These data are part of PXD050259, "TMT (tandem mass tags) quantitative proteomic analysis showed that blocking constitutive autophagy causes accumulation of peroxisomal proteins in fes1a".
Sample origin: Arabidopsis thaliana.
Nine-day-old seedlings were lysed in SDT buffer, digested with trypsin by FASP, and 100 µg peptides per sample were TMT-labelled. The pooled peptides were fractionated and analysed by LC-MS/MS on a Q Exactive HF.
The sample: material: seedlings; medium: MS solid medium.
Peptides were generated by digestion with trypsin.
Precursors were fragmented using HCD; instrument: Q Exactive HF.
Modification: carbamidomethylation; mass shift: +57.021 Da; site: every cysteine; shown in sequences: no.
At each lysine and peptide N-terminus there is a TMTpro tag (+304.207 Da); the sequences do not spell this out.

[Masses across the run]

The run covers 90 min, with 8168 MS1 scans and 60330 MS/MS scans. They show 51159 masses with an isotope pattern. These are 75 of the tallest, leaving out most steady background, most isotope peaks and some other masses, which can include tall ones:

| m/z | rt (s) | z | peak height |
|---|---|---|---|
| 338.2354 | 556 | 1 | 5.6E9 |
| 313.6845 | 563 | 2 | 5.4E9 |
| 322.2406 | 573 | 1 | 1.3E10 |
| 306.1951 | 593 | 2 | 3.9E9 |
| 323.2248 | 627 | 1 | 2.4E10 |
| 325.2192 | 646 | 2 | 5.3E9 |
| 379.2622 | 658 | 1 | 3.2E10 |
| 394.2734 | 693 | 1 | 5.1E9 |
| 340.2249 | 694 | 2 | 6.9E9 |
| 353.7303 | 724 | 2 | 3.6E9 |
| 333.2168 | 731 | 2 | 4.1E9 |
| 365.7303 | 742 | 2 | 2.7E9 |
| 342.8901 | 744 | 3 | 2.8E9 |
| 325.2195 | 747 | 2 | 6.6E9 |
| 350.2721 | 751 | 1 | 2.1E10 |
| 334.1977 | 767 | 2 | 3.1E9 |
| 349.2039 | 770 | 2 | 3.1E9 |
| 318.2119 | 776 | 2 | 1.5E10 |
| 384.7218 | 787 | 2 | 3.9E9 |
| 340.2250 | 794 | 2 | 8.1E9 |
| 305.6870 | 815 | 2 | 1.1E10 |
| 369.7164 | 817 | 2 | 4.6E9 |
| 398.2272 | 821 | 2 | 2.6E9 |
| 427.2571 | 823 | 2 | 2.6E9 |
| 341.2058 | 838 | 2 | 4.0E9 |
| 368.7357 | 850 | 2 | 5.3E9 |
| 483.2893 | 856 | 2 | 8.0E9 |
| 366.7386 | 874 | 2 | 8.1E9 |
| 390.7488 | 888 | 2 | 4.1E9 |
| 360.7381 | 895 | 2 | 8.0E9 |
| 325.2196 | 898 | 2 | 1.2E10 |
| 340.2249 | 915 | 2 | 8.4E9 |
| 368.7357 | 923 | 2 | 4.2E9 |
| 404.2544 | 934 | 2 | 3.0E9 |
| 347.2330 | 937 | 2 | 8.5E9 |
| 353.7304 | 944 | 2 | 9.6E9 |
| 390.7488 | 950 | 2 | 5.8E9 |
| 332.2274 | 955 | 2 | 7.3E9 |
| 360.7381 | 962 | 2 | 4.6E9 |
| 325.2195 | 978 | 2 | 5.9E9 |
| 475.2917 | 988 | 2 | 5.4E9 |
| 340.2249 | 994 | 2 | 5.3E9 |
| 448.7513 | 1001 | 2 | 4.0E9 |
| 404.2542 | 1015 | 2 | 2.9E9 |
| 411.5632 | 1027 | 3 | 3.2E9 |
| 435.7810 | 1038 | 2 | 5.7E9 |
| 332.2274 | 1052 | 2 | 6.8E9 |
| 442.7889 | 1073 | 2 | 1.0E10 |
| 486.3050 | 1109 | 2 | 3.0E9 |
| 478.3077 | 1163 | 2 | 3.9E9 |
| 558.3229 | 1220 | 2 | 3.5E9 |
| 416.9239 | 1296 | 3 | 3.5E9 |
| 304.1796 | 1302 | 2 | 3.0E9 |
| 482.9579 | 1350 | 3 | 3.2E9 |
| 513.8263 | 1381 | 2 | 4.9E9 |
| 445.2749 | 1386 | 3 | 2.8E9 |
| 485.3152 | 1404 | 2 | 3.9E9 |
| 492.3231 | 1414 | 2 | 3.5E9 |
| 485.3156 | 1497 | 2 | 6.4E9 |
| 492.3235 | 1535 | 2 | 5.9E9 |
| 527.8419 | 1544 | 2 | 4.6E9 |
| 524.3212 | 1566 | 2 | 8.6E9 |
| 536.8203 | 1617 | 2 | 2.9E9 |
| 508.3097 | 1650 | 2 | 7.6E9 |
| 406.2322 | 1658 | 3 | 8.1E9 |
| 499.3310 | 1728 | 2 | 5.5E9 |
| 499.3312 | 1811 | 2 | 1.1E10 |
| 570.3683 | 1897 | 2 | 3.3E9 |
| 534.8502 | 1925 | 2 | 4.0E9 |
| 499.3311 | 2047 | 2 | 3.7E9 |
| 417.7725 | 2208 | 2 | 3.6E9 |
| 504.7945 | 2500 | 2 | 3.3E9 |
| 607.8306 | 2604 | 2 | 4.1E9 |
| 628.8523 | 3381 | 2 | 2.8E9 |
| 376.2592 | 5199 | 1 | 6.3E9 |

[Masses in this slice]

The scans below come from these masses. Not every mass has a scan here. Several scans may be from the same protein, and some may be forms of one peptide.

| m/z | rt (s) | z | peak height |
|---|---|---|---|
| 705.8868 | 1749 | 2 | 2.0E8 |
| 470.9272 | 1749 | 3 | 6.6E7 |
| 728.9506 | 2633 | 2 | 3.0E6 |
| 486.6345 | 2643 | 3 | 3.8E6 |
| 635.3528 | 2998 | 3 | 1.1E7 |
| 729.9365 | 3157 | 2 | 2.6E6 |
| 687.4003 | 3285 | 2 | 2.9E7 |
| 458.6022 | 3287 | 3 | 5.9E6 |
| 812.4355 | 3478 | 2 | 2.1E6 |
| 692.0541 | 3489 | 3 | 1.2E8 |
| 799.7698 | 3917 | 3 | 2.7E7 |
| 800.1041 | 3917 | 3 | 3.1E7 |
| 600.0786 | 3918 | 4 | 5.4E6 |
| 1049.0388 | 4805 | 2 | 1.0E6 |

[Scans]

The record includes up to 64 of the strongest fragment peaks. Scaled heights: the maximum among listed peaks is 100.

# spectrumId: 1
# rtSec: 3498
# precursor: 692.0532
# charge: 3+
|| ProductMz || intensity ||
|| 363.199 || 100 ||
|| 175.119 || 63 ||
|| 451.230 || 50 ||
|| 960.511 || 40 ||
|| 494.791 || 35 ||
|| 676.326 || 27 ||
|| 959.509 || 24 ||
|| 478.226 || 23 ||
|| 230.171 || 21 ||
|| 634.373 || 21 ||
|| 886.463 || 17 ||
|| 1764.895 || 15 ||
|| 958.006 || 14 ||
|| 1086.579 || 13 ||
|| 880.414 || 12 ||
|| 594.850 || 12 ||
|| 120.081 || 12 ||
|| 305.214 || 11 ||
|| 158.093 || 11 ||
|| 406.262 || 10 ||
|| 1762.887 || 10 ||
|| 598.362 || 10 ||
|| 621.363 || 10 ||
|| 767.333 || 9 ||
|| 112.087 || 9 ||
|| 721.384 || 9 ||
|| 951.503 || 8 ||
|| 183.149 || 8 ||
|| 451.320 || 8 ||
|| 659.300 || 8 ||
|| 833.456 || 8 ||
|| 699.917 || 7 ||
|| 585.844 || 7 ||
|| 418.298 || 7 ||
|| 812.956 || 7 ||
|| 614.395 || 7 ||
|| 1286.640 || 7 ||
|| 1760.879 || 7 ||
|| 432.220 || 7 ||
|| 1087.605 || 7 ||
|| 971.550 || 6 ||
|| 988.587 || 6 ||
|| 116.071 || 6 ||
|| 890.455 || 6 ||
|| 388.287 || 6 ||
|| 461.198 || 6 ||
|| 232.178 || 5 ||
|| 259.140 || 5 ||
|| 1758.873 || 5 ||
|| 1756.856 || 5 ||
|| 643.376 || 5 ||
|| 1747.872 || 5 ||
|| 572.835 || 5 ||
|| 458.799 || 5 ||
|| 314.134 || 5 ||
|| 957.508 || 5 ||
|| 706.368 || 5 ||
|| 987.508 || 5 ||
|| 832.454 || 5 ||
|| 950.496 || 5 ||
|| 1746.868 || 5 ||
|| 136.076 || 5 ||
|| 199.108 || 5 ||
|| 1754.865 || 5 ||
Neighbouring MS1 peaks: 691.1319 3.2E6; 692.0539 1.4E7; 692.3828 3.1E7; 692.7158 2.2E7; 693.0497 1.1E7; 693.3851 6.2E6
Annotation: 363.199 y3 | 175.119 y1 | 494.791 b6^2 | 676.326 y6 | 478.226 y4 | 634.373 b9-18^2 | 886.463 y8 | 1086.579 y10 | 594.850 b8^2 | 305.214 intact tag | 158.093 y1-17 | 112.087 immonium R-17 | 659.300 y6-17 | 699.917 b10^2 | 585.844 b8-18^2 | 418.298 b1 | 614.395 b3-17 | 971.550 b6-17 | 461.198 y4-17 | 259.140 y2-17 | 643.376 b9^2 | 314.134 internal PTD | 987.508 y9 | 199.108 internal TP
Proposed sequence: IGRIEDVTPIPTDSTR
Match confidence: confident
Protein: Small ribosomal subunit protein uS11x (RPS14C, P42036) (or a close relative)

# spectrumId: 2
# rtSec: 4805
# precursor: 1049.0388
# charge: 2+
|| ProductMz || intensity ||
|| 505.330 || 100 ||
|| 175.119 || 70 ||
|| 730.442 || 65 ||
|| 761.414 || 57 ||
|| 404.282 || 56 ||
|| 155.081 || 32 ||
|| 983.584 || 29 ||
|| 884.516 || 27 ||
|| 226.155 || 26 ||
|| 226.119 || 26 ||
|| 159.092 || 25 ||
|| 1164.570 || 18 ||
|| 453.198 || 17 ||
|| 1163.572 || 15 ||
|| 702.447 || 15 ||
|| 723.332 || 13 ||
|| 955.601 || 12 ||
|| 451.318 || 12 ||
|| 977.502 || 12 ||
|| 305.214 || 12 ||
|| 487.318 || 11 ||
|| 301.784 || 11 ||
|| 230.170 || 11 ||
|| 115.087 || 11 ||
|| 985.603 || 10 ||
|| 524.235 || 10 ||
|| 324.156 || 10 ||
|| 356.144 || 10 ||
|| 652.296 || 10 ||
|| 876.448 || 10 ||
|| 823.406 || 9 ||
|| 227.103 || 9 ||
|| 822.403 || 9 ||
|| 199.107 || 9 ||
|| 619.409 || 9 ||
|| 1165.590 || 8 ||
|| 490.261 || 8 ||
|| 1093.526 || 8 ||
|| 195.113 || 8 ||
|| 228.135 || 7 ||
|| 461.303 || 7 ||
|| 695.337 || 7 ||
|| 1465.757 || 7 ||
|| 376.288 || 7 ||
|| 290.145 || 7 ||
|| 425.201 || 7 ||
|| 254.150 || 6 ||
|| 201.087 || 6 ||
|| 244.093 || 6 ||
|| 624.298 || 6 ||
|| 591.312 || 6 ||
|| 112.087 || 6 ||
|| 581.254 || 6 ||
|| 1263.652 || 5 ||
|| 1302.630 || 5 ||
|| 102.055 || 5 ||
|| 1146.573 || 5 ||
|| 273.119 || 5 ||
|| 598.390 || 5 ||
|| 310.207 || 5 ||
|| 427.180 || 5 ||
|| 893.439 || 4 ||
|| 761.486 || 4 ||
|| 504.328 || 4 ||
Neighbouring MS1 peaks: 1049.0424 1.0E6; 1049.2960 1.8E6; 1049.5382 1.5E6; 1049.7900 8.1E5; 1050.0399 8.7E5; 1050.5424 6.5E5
Annotation: no assignments
Proposed sequence: unknown

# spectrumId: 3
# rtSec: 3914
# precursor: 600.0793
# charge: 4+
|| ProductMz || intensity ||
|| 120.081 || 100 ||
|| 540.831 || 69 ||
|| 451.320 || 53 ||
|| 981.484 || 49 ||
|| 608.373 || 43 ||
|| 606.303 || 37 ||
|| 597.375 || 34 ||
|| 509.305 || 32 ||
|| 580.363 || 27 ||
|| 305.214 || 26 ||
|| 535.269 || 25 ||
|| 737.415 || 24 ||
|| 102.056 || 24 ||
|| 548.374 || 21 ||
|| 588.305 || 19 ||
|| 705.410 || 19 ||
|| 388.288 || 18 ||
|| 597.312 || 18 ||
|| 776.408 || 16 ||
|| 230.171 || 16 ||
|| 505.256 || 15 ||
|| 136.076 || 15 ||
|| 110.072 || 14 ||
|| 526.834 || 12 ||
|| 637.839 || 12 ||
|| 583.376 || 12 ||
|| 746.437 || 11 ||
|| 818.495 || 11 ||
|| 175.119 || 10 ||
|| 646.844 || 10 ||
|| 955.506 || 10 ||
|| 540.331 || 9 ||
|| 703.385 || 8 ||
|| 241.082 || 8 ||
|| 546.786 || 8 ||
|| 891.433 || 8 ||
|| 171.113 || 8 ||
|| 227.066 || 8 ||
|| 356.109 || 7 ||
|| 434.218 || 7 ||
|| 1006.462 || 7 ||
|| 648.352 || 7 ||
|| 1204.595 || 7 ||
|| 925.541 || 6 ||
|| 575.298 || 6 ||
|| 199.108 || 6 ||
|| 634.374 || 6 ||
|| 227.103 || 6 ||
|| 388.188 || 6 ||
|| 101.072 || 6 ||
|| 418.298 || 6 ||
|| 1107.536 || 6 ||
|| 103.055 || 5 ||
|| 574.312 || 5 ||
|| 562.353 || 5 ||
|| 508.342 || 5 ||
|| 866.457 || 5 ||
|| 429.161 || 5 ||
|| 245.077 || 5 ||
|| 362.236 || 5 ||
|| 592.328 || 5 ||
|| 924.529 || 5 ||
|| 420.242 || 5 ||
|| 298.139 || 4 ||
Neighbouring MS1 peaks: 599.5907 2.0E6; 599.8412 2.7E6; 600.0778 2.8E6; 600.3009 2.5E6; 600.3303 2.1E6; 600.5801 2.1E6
Annotation: 540.831 b4^2 | 606.303 y5 | 597.375 b5^2 | 305.214 intact tag | 535.269 b2 | 776.408 y7 | 505.256 y4 | 175.119 y1 | 891.433 y8 | 434.218 y3 | 1006.462 y9 | 648.352 b3 | 101.072 immonium Q | 429.161 internal PTDD | 420.242 b1
Proposed sequence: DDLKLPTDDGLTAQMR
Match confidence: confident
Protein: Eukaryotic translation initiation factor 5A-2 (ELF5A-2, Q93VP3)

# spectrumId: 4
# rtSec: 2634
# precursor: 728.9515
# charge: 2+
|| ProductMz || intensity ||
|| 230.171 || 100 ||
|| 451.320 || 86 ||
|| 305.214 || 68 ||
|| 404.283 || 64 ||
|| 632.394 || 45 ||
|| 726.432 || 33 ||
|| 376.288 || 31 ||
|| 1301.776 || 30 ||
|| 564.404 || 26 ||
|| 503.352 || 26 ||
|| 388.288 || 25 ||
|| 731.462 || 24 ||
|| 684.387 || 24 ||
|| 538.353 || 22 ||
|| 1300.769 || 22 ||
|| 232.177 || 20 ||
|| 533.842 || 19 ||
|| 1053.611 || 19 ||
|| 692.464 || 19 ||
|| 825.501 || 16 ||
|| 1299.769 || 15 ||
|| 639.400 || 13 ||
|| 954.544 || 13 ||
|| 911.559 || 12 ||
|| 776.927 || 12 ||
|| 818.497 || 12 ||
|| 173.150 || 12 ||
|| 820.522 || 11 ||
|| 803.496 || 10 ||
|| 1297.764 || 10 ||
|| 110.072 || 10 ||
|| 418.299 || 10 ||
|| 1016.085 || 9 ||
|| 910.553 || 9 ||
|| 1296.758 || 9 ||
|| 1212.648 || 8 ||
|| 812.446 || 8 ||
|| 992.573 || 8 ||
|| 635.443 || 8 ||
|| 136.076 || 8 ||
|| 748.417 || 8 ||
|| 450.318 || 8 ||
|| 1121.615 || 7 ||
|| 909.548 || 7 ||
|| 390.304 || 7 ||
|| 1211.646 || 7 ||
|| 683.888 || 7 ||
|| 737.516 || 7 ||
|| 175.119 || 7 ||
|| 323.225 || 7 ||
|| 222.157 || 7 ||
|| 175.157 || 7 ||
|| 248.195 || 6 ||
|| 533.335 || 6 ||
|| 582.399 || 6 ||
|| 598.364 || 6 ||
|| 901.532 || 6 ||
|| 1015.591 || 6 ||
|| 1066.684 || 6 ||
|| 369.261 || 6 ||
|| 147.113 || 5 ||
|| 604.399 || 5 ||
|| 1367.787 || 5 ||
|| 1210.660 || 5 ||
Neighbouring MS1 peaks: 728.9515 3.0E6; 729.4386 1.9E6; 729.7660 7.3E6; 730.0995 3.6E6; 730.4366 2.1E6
Annotation: 451.320 y1 | 305.214 intact tag | 404.283 b1 | 632.394 b3 | 726.432 y4 | 376.288 a1 | 503.352 b2 | 731.462 b4 | 538.353 y2 | 1053.611 y7 | 825.501 y5 | 639.400 y3 | 954.544 y6 | 818.497 b5 | 901.532 b6-18 | 604.399 a3
Proposed sequence: VVEVSTSK
Match confidence: fairly confident
Protein: Eukaryotic translation initiation factor 5A-2 (ELF5A-2, Q93VP3) (or a close relative)

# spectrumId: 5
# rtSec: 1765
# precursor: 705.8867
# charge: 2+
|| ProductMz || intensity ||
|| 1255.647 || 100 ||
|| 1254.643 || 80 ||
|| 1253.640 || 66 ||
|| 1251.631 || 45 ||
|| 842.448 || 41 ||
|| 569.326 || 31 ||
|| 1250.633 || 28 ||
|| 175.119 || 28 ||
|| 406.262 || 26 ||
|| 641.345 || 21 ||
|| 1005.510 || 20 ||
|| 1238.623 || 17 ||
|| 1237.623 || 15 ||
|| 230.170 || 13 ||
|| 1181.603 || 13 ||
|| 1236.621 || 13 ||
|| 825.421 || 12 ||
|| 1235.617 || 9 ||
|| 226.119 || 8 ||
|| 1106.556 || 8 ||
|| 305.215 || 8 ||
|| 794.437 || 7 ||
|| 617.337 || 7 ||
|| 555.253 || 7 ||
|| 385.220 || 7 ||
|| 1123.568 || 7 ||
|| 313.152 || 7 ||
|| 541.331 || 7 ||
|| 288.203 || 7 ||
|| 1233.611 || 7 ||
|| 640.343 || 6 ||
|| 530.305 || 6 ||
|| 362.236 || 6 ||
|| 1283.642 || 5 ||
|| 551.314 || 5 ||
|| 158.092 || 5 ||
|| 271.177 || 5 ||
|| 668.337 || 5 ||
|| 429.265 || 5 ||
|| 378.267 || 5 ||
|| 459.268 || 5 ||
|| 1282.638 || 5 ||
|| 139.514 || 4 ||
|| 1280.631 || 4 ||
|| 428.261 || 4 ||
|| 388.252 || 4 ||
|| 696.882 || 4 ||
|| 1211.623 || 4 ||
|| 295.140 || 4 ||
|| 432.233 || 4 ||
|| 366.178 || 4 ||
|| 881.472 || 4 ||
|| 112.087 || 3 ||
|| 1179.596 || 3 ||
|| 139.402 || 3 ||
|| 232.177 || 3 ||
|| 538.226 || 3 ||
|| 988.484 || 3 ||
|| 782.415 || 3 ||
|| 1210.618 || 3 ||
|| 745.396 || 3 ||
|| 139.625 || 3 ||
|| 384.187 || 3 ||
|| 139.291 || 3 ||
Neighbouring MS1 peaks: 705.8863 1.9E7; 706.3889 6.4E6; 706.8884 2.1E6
Annotation: 842.448 y8 | 569.326 b2 | 175.119 y1 | 406.262 b1 | 1005.510 y9 | 825.421 y8-17 | 305.215 intact tag | 794.437 b4 | 617.337 y6 | 555.253 internal PQSAGN | 385.220 y3-17 | 1123.568 b8 | 313.152 internal PQS | 541.331 a2 | 288.203 y2 | 530.305 y5 | 551.314 b2-18 | 158.092 y1-17 | 271.177 y2-17 | 378.267 a1 | 459.268 y4 | 696.882 parent-18^2 | 295.140 internal PQS-18 | 881.472 b5 | 112.087 immonium R-17 | 988.484 y9-17 | 745.396 y7 | 384.187 internal PQSA
Proposed sequence: TYPQSAGNIR
Match confidence: confident
Protein: Eukaryotic translation initiation factor 5A-2 (ELF5A-2, Q93VP3)

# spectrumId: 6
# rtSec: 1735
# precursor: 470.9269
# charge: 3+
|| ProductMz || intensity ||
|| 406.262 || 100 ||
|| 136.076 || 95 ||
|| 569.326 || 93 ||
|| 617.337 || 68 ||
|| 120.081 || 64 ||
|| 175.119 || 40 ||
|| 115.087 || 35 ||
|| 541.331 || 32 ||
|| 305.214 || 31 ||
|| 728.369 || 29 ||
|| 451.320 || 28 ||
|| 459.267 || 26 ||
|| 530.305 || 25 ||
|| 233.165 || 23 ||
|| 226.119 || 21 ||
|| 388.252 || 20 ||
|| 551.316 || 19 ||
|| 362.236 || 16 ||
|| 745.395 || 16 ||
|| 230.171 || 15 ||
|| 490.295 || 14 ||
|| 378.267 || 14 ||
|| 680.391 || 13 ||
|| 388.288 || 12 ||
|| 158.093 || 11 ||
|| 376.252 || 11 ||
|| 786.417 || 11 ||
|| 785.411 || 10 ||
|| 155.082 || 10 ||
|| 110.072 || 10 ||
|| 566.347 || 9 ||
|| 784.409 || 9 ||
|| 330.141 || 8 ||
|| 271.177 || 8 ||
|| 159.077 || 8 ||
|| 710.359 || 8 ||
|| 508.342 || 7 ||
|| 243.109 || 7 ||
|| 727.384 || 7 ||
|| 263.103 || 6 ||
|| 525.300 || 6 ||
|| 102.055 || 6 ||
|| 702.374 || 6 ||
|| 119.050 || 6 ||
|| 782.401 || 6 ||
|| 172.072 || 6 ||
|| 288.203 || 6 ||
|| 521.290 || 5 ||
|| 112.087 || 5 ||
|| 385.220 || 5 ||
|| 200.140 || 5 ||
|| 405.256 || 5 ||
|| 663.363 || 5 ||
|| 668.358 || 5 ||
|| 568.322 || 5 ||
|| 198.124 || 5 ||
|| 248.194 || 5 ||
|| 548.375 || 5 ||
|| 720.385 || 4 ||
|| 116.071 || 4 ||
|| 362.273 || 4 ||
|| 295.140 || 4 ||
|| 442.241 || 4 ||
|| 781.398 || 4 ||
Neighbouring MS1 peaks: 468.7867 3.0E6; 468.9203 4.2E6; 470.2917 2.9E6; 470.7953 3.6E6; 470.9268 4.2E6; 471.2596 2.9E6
Same neutral mass as scan 5, in a different charge state. Shared peaks include scan 5's b1, b2, y1, y2, y4, y5, y6 and y7.
Annotation: 406.262 b1 | 136.076 immonium Y | 569.326 b2 | 617.337 y6 | 175.119 y1 | 541.331 a2 | 305.214 intact tag | 728.369 y7-17 | 459.267 y4 | 530.305 y5 | 226.119 internal PQ | 551.316 b2-18 | 745.395 y7 | 378.267 a1 | 158.093 y1-17 | 330.141 internal SAGN | 271.177 y2-17 | 159.077 internal SA | 243.109 internal AGN | 727.384 y7-18 | 172.072 internal GN | 288.203 y2 | 112.087 immonium R-17 | 385.220 y3-17 | 198.124 internal PQ-28 | 442.241 y4-17
Proposed sequence: TYPQSAGNIR
Match confidence: confident
Protein: Eukaryotic translation initiation factor 5A-2 (ELF5A-2, Q93VP3)

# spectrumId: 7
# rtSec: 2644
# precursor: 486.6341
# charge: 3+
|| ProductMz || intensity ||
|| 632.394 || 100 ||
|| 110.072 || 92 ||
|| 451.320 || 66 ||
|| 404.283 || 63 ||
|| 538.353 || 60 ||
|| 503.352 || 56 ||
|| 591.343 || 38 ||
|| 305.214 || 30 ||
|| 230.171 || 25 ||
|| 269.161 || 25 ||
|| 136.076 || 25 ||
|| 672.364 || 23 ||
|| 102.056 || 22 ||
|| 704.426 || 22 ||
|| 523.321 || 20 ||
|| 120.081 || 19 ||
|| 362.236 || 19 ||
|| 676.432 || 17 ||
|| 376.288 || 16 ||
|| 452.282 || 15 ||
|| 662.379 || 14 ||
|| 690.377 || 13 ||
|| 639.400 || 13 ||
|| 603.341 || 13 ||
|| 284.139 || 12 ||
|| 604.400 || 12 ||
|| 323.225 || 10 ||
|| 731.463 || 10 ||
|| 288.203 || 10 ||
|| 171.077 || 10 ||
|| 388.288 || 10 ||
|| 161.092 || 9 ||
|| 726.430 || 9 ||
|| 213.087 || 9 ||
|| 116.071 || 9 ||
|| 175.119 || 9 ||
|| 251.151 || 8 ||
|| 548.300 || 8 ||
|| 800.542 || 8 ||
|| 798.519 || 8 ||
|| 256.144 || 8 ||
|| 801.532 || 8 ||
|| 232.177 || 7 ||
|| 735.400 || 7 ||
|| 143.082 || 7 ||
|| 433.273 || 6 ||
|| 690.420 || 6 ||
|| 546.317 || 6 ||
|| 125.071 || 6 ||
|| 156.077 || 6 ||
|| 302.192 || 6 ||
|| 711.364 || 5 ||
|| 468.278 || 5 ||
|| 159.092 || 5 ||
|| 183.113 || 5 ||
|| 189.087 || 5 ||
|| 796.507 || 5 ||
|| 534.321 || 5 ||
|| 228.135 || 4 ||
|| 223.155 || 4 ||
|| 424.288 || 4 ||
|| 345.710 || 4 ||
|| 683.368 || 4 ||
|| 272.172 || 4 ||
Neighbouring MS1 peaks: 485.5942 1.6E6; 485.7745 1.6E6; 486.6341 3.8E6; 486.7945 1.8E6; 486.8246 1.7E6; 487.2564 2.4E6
Annotation: 632.394 b3 | 451.320 y1 | 404.283 b1 | 538.353 y2 | 503.352 b2 | 305.214 intact tag | 102.056 immonium E | 376.288 a1 | 639.400 y3 | 604.400 a3 | 731.463 b4 | 726.430 y4
Proposed sequence: VVEVSTSK picked at isotope +1
Match confidence: confident
Protein: Eukaryotic translation initiation factor 5A-2 (ELF5A-2, Q93VP3) (or a close relative)

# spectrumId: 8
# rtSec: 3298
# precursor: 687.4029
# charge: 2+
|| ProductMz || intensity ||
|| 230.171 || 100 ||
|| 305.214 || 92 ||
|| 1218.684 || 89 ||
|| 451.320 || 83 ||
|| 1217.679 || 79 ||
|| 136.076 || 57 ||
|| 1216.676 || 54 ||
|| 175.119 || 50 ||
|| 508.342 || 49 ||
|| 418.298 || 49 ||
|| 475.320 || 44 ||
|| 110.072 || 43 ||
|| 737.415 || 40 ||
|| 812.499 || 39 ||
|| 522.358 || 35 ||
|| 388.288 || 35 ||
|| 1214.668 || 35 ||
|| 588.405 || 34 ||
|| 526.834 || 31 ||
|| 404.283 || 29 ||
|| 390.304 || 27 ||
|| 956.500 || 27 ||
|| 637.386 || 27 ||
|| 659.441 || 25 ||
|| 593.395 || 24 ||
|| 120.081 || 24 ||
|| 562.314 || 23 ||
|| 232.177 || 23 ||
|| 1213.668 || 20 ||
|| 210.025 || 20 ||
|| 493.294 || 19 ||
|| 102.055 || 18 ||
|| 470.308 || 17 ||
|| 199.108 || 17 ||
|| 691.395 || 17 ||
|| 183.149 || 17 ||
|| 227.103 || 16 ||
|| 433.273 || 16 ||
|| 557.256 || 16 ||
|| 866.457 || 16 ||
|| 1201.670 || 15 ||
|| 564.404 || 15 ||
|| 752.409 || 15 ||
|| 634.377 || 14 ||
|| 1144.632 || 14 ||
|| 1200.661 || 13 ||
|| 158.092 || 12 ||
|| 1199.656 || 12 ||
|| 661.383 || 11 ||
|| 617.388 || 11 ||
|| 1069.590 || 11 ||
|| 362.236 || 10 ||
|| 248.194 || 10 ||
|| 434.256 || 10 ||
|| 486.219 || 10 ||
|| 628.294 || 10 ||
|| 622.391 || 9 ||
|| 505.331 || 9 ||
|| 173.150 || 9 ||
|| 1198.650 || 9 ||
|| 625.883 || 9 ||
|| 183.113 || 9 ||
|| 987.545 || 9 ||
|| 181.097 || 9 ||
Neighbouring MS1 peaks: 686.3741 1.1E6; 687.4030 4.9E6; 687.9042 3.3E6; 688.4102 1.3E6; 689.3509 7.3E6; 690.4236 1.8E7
Annotation: 305.214 intact tag | 451.320 y1 | 508.342 y2 | 418.298 b1 | 475.320 b2 | 737.415 b4 | 390.304 a1 | 956.500 y6 | 637.386 y3 | 120.081 immonium F | 102.055 immonium E | 866.457 b5 | 752.409 y4 | 622.391 b3
Proposed sequence: LGFDEGK
Match confidence: confident
Protein: Eukaryotic translation initiation factor 5A-2 (ELF5A-2, Q93VP3)

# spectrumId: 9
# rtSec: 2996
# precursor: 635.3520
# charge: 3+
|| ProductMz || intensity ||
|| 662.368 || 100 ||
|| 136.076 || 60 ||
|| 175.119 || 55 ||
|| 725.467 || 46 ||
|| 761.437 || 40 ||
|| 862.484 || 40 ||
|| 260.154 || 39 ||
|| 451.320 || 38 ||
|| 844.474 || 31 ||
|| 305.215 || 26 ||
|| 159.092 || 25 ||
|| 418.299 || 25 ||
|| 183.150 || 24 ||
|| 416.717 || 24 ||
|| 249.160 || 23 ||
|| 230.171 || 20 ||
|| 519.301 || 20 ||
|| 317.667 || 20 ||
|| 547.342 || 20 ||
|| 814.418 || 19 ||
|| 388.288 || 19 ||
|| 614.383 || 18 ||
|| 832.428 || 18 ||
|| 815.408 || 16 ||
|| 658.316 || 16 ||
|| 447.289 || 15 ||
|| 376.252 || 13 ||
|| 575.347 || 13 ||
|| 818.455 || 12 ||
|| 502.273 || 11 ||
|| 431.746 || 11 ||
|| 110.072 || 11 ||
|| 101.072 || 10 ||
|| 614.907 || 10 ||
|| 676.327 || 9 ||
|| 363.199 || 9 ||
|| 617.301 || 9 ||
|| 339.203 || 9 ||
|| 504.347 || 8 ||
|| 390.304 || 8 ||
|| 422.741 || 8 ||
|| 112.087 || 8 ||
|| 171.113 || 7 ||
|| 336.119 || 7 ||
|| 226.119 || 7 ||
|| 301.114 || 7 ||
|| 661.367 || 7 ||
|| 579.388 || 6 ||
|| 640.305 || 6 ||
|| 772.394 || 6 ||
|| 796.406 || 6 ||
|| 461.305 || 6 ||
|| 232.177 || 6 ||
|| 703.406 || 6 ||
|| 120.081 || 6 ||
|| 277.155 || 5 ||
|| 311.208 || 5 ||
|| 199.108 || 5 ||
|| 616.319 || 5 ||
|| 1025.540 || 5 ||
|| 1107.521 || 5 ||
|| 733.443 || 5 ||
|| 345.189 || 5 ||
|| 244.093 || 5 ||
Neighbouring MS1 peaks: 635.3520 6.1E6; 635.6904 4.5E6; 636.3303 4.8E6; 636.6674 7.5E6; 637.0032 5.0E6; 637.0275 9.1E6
Annotation: 662.368 b3 | 175.119 y1 | 761.437 b4 | 862.484 b5 | 260.154 y4^2 | 844.474 b5-18 | 305.215 intact tag | 418.299 b1 | 416.717 y7^2 | 519.301 y4 | 317.667 y5^2 | 547.342 b2 | 814.418 y7-18 | 832.428 y7 | 815.408 y7-17 | 658.316 internal PTDSTR | 502.273 y4-17 | 617.301 y5-17 | 390.304 a1 | 112.087 immonium R-17 | 171.113 internal TP-28 | 199.108 internal TP | 616.319 y5-18 | 1025.540 y9-17 | 733.443 a4 | 345.189 internal STR
Proposed sequence: IEDVTPIPTDSTRR
Match confidence: confident
Protein: Small ribosomal subunit protein uS11x (RPS14C, P42036) (or a close relative)

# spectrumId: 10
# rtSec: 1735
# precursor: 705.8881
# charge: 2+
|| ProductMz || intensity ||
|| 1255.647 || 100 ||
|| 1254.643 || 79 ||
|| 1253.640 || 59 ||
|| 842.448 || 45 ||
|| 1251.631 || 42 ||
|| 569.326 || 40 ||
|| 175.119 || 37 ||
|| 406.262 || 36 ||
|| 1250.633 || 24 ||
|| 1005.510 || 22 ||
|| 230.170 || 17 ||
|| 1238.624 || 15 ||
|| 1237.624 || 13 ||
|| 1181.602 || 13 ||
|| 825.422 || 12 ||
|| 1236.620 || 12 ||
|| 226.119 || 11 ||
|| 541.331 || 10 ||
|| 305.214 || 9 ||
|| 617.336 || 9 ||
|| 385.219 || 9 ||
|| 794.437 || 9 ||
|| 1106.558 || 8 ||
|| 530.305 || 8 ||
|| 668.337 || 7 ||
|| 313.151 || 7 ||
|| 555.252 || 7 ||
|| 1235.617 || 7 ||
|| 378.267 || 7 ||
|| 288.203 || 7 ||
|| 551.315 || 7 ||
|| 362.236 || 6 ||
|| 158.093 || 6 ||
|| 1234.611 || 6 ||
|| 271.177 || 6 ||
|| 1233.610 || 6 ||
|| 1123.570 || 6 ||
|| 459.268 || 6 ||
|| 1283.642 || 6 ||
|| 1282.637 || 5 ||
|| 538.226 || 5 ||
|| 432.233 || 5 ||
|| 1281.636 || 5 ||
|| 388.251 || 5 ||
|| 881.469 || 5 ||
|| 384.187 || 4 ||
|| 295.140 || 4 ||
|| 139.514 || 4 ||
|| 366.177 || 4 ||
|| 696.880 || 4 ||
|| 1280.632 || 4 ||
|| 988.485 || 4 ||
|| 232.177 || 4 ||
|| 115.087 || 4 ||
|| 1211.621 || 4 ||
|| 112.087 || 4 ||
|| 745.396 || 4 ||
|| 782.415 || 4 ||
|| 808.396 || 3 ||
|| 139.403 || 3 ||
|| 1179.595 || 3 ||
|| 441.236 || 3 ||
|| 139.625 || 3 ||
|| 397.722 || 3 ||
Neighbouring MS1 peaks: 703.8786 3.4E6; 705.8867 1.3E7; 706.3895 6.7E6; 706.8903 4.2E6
Same neutral mass as scan 6, in a different charge state and at about the same time. The peaks in common include that scan's b1, b2, y1, y2, y4, y5, y6 and y7.
Annotation: 842.448 y8 | 569.326 b2 | 175.119 y1 | 406.262 b1 | 1005.510 y9 | 825.422 y8-17 | 541.331 a2 | 305.214 intact tag | 617.336 y6 | 385.219 y3-17 | 794.437 b4 | 530.305 y5 | 313.151 internal PQS | 555.252 internal PQSAGN | 378.267 a1 | 288.203 y2 | 551.315 b2-18 | 158.093 y1-17 | 271.177 y2-17 | 1123.570 b8 | 459.268 y4 | 881.469 b5 | 384.187 internal PQSA | 295.140 internal PQS-18 | 696.880 parent-18^2 | 988.485 y9-17 | 112.087 immonium R-17 | 745.396 y7
Proposed sequence: TYPQSAGNIR
Match confidence: confident
Protein: Eukaryotic translation initiation factor 5A-2 (ELF5A-2, Q93VP3)

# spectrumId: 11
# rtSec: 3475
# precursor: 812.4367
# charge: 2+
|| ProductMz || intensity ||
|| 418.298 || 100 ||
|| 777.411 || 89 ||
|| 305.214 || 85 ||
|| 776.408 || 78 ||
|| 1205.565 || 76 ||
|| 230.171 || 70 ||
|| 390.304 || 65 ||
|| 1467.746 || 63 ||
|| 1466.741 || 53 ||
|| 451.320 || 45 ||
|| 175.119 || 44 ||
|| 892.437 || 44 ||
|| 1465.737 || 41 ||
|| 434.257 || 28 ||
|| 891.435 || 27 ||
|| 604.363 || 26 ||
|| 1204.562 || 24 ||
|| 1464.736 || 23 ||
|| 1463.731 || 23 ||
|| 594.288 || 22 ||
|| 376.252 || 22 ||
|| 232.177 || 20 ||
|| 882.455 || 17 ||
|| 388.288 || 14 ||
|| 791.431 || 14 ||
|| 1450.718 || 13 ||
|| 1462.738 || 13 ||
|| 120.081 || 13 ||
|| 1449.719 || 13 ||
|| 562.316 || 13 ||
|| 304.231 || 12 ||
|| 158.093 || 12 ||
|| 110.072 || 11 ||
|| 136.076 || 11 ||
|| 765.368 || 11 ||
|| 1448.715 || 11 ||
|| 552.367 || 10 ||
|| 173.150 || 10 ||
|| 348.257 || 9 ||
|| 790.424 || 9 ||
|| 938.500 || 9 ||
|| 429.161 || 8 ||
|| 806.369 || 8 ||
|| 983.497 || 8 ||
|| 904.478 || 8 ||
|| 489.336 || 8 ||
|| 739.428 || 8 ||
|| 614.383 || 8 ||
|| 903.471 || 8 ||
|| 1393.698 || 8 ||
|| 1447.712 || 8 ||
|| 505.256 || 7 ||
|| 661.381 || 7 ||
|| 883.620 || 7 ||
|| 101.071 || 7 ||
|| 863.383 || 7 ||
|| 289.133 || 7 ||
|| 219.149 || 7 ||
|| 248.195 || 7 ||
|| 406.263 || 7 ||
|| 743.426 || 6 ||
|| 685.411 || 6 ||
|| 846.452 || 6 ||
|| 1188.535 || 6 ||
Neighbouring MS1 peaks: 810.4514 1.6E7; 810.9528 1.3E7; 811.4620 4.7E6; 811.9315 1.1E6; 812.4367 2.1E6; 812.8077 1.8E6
Annotation: 418.298 b1 | 777.411 y7 isotope | 305.214 intact tag | 776.408 y7 | 1205.565 y11 isotope | 390.304 a1 | 175.119 y1 | 892.437 y8 isotope | 891.435 y8 | 1204.562 y11 | 158.093 y1-17 | 429.161 internal PTDD | 904.478 b6 isotope | 903.471 b6 | 505.256 y4 | 101.071 immonium Q | 289.133 y2-17 | 846.452 b5
Proposed sequence: LPTDDGLTAQMR picked at isotope +2
Match confidence: confident
Protein: Eukaryotic translation initiation factor 5A-2 (ELF5A-2, Q93VP3)

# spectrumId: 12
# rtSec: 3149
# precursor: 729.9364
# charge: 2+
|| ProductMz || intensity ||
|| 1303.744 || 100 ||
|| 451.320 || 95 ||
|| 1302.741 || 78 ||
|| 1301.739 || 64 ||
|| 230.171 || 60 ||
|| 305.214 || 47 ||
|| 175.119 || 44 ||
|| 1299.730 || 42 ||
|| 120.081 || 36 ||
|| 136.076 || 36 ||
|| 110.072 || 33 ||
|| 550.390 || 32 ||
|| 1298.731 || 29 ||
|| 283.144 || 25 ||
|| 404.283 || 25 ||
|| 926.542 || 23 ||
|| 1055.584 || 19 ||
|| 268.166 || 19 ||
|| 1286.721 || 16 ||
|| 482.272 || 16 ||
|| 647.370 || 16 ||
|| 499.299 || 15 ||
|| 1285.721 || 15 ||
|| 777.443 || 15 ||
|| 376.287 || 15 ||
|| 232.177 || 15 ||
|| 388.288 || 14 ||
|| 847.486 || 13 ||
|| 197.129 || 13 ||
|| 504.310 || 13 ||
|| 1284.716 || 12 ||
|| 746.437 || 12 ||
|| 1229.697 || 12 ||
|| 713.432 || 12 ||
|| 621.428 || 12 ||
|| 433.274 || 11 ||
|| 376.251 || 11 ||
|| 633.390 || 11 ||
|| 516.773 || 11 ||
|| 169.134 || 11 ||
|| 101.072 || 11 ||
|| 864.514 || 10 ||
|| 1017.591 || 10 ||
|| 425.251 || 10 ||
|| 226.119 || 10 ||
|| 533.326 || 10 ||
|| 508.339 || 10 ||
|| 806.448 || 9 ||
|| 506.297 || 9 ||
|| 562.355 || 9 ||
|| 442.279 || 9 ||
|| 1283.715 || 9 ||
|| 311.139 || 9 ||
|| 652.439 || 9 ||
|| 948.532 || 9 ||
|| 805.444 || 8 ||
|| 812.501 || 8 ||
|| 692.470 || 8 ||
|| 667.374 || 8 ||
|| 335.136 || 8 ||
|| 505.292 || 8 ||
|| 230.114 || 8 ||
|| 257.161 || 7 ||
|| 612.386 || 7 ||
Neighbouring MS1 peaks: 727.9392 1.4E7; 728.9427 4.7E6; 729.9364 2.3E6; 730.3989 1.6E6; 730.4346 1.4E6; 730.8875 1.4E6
Annotation: 305.214 intact tag | 175.119 y1 | 404.283 b1 | 926.542 y9 | 1055.584 y10 | 268.166 internal LGP | 482.272 y5-17 | 647.370 b3 | 499.299 y5 | 376.287 a1 | 847.486 b5 | 746.437 b4 | 713.432 y7 | 1017.591 b7 | 425.251 y4-17 | 226.119 internal GPA | 533.326 b2 | 442.279 y4 | 812.501 y8 | 257.161 y2-17 | 612.386 y6
Proposed sequence: VENVTLGPAVR
Match confidence: confident
Protein: Small ribosomal subunit protein uS11x (RPS14C, P42036)

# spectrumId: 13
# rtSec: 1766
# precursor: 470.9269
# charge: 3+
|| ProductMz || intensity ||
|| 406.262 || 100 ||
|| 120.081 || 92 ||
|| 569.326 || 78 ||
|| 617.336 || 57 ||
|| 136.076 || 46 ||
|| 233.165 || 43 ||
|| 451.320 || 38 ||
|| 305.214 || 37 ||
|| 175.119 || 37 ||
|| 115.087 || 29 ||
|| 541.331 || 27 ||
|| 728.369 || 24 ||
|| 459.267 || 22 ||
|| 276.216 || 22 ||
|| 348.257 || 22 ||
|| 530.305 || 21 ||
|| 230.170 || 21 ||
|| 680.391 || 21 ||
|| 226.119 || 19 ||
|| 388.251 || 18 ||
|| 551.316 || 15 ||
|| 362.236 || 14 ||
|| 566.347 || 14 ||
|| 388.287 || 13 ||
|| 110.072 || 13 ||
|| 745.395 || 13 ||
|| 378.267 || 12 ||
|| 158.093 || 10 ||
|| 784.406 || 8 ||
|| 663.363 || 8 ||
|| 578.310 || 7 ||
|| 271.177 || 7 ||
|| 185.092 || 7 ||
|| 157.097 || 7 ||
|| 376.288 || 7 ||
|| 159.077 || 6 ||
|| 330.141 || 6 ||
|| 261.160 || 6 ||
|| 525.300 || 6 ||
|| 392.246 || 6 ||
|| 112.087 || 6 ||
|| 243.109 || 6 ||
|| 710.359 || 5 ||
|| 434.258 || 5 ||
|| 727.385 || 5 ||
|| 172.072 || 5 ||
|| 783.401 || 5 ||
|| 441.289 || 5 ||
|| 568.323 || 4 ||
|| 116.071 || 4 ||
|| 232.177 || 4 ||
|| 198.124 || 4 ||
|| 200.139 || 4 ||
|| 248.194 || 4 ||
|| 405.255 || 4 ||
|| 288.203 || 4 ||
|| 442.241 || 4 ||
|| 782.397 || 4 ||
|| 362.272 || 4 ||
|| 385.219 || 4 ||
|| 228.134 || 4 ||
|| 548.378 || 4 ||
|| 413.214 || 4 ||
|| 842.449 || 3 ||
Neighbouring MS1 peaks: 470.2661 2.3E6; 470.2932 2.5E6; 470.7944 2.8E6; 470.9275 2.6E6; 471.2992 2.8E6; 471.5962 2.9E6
The same precursor as scan 6. Recurring here: scan 6's b1, b2, y1, y2, y4, y5, y6 and y7.
Annotation: 406.262 b1 | 569.326 b2 | 617.336 y6 | 136.076 immonium Y | 305.214 intact tag | 175.119 y1 | 541.331 a2 | 728.369 y7-17 | 459.267 y4 | 530.305 y5 | 226.119 internal PQ | 551.316 b2-18 | 745.395 y7 | 378.267 a1 | 158.093 y1-17 | 271.177 y2-17 | 159.077 internal SA | 330.141 internal SAGN | 112.087 immonium R-17 | 243.109 internal AGN | 727.385 y7-18 | 172.072 internal GN | 198.124 internal PQ-28 | 200.139 internal NI-28 | 288.203 y2 | 442.241 y4-17 | 385.219 y3-17 | 228.134 internal NI | 413.214 y8-17^2 | 842.449 y8
Proposed sequence: TYPQSAGNIR
Match confidence: confident
Protein: Eukaryotic translation initiation factor 5A-2 (ELF5A-2, Q93VP3)

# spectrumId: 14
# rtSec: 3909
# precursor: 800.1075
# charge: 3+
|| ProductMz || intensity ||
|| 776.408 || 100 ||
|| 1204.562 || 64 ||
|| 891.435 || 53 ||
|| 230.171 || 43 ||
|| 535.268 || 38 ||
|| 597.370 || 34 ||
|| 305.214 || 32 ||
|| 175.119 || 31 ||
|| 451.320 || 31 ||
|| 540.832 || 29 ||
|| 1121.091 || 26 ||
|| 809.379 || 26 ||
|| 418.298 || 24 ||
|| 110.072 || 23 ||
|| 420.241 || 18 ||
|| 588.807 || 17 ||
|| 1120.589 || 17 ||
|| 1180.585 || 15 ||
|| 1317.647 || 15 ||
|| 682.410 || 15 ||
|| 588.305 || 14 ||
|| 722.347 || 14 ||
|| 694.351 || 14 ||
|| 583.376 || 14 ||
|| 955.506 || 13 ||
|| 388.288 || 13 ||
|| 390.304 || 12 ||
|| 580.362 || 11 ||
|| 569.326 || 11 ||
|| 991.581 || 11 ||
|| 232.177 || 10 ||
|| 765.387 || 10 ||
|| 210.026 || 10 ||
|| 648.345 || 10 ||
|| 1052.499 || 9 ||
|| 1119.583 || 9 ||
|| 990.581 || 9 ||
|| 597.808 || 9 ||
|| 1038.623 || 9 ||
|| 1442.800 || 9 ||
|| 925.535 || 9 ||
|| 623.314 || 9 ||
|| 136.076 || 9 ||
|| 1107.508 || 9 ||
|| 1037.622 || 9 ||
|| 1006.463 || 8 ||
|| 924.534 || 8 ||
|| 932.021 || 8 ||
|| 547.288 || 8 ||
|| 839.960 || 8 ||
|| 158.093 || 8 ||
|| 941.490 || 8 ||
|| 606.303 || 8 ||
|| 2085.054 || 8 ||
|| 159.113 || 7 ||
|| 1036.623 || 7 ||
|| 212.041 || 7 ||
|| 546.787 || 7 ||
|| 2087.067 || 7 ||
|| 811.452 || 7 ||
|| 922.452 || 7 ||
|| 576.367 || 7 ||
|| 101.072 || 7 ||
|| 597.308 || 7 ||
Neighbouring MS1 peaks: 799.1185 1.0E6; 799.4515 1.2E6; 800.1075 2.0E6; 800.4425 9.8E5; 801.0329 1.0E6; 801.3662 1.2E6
Annotation: 776.408 y7 | 1204.562 y11 | 891.435 y8 | 535.268 b2 | 597.370 b5^2 | 305.214 intact tag | 175.119 y1 | 540.832 b4^2 | 420.241 b1 | 1317.647 y12 | 1107.508 y10 | 1006.463 y9 | 932.021 y14^2 | 839.960 b10^2 | 158.093 y1-17 | 606.303 y5 | 811.452 b9^2 | 101.072 immonium Q
Proposed sequence: DDLKLPTDDGLTAQMR picked at isotope +1
Match confidence: confident
Protein: Eukaryotic translation initiation factor 5A-2 (ELF5A-2, Q93VP3)

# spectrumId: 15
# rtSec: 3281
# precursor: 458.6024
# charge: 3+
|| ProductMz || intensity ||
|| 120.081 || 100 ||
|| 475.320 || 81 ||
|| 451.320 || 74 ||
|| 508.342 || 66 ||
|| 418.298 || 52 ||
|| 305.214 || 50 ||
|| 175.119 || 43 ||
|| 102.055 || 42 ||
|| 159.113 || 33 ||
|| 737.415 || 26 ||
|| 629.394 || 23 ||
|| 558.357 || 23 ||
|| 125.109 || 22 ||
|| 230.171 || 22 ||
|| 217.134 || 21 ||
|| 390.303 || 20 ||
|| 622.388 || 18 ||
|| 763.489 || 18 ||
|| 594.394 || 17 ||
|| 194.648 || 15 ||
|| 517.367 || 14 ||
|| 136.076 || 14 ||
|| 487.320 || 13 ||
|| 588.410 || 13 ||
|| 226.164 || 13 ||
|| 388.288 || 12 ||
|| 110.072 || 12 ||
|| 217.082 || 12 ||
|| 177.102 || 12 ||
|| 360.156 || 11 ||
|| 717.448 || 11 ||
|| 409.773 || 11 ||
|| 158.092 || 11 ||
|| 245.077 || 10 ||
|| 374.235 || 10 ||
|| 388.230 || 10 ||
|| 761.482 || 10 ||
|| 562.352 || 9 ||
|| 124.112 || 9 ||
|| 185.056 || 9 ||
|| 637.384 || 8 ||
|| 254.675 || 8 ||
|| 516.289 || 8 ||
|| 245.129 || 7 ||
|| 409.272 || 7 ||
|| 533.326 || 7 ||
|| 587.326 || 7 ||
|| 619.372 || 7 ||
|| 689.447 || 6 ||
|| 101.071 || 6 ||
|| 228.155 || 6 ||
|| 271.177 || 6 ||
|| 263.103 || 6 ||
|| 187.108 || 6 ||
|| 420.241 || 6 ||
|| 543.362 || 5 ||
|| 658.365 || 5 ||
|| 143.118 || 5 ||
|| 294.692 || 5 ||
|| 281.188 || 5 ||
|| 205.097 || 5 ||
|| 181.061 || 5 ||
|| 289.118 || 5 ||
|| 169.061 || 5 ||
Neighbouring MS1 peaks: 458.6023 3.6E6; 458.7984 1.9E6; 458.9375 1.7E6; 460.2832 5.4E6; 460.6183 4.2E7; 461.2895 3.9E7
The same neutral mass as scan 8, at another charge and at about the same time. Shared peaks include scan 8's b1, b2, b3, b4, y1, y2 and y3.
Annotation: 120.081 immonium F | 475.320 b2 | 451.320 y1 | 508.342 y2 | 418.298 b1 | 305.214 intact tag | 102.055 immonium E | 737.415 b4 | 390.303 a1 | 622.388 b3 | 594.394 a3 | 226.164 y1^2 | 217.082 internal DE-28 | 177.102 internal GF-28 | 245.077 internal DE | 637.384 y3 | 254.675 y2^2 | 619.372 y3-18 | 263.103 internal FD | 205.097 internal GF
Proposed sequence: LGFDEGK
Match confidence: fairly confident
Protein: Eukaryotic translation initiation factor 5A-2 (ELF5A-2, Q93VP3)
Likely co-fragmented peptide: IVAEAAQAAAR [z=3] - 175.119 y1 | 388.230 y4 | 516.289 y5 | 517.367 b2 | 587.326 y6 | 658.365 y7 | 717.448 b4

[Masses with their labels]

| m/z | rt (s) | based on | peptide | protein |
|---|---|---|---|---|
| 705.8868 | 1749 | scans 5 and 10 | TYPQSAGNIR | ELF5A-2 |
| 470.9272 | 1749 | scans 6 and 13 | TYPQSAGNIR | ELF5A-2 |
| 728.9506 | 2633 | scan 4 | VVEVSTSK | ELF5A-2 (or a close relative) |
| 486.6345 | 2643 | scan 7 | VVEVSTSK picked at isotope +1 | ELF5A-2 (or a close relative) |
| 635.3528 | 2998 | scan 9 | IEDVTPIPTDSTRR | RPS14C (or a close relative) |
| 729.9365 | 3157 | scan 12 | VENVTLGPAVR | RPS14C |
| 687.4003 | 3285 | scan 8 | LGFDEGK | ELF5A-2 |
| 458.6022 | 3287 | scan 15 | LGFDEGK | ELF5A-2 |
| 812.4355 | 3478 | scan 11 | LPTDDGLTAQMR picked at isotope +2 | ELF5A-2 |
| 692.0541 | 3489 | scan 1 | IGRIEDVTPIPTDSTR | RPS14C (or a close relative) |
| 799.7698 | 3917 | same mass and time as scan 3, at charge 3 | DDLKLPTDDGLTAQMR | ELF5A-2 |
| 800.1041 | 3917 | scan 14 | DDLKLPTDDGLTAQMR picked at isotope +1 | ELF5A-2 |
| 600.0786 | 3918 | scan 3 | DDLKLPTDDGLTAQMR | ELF5A-2 |
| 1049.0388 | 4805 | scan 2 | not assigned | - |

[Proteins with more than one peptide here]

- Scans 1, 9 and 12: 3 peptides of Small ribosomal subunit protein uS11x (RPS14C, P42036). These scans cover residues 11-21 and 125-141 of its 150 residues. 2 of the peptides could also come from a close relative.
- Scans 3, 4, 5, 6, 7, 8, 10, 11, 13, 14 and 15: 5 peptides of Eukaryotic translation initiation factor 5A-2 (ELF5A-2, Q93VP3). These scans cover residues 18-27, 41-48 and 112-134 of its 159 residues. 1 of the peptides could also come from a close relative.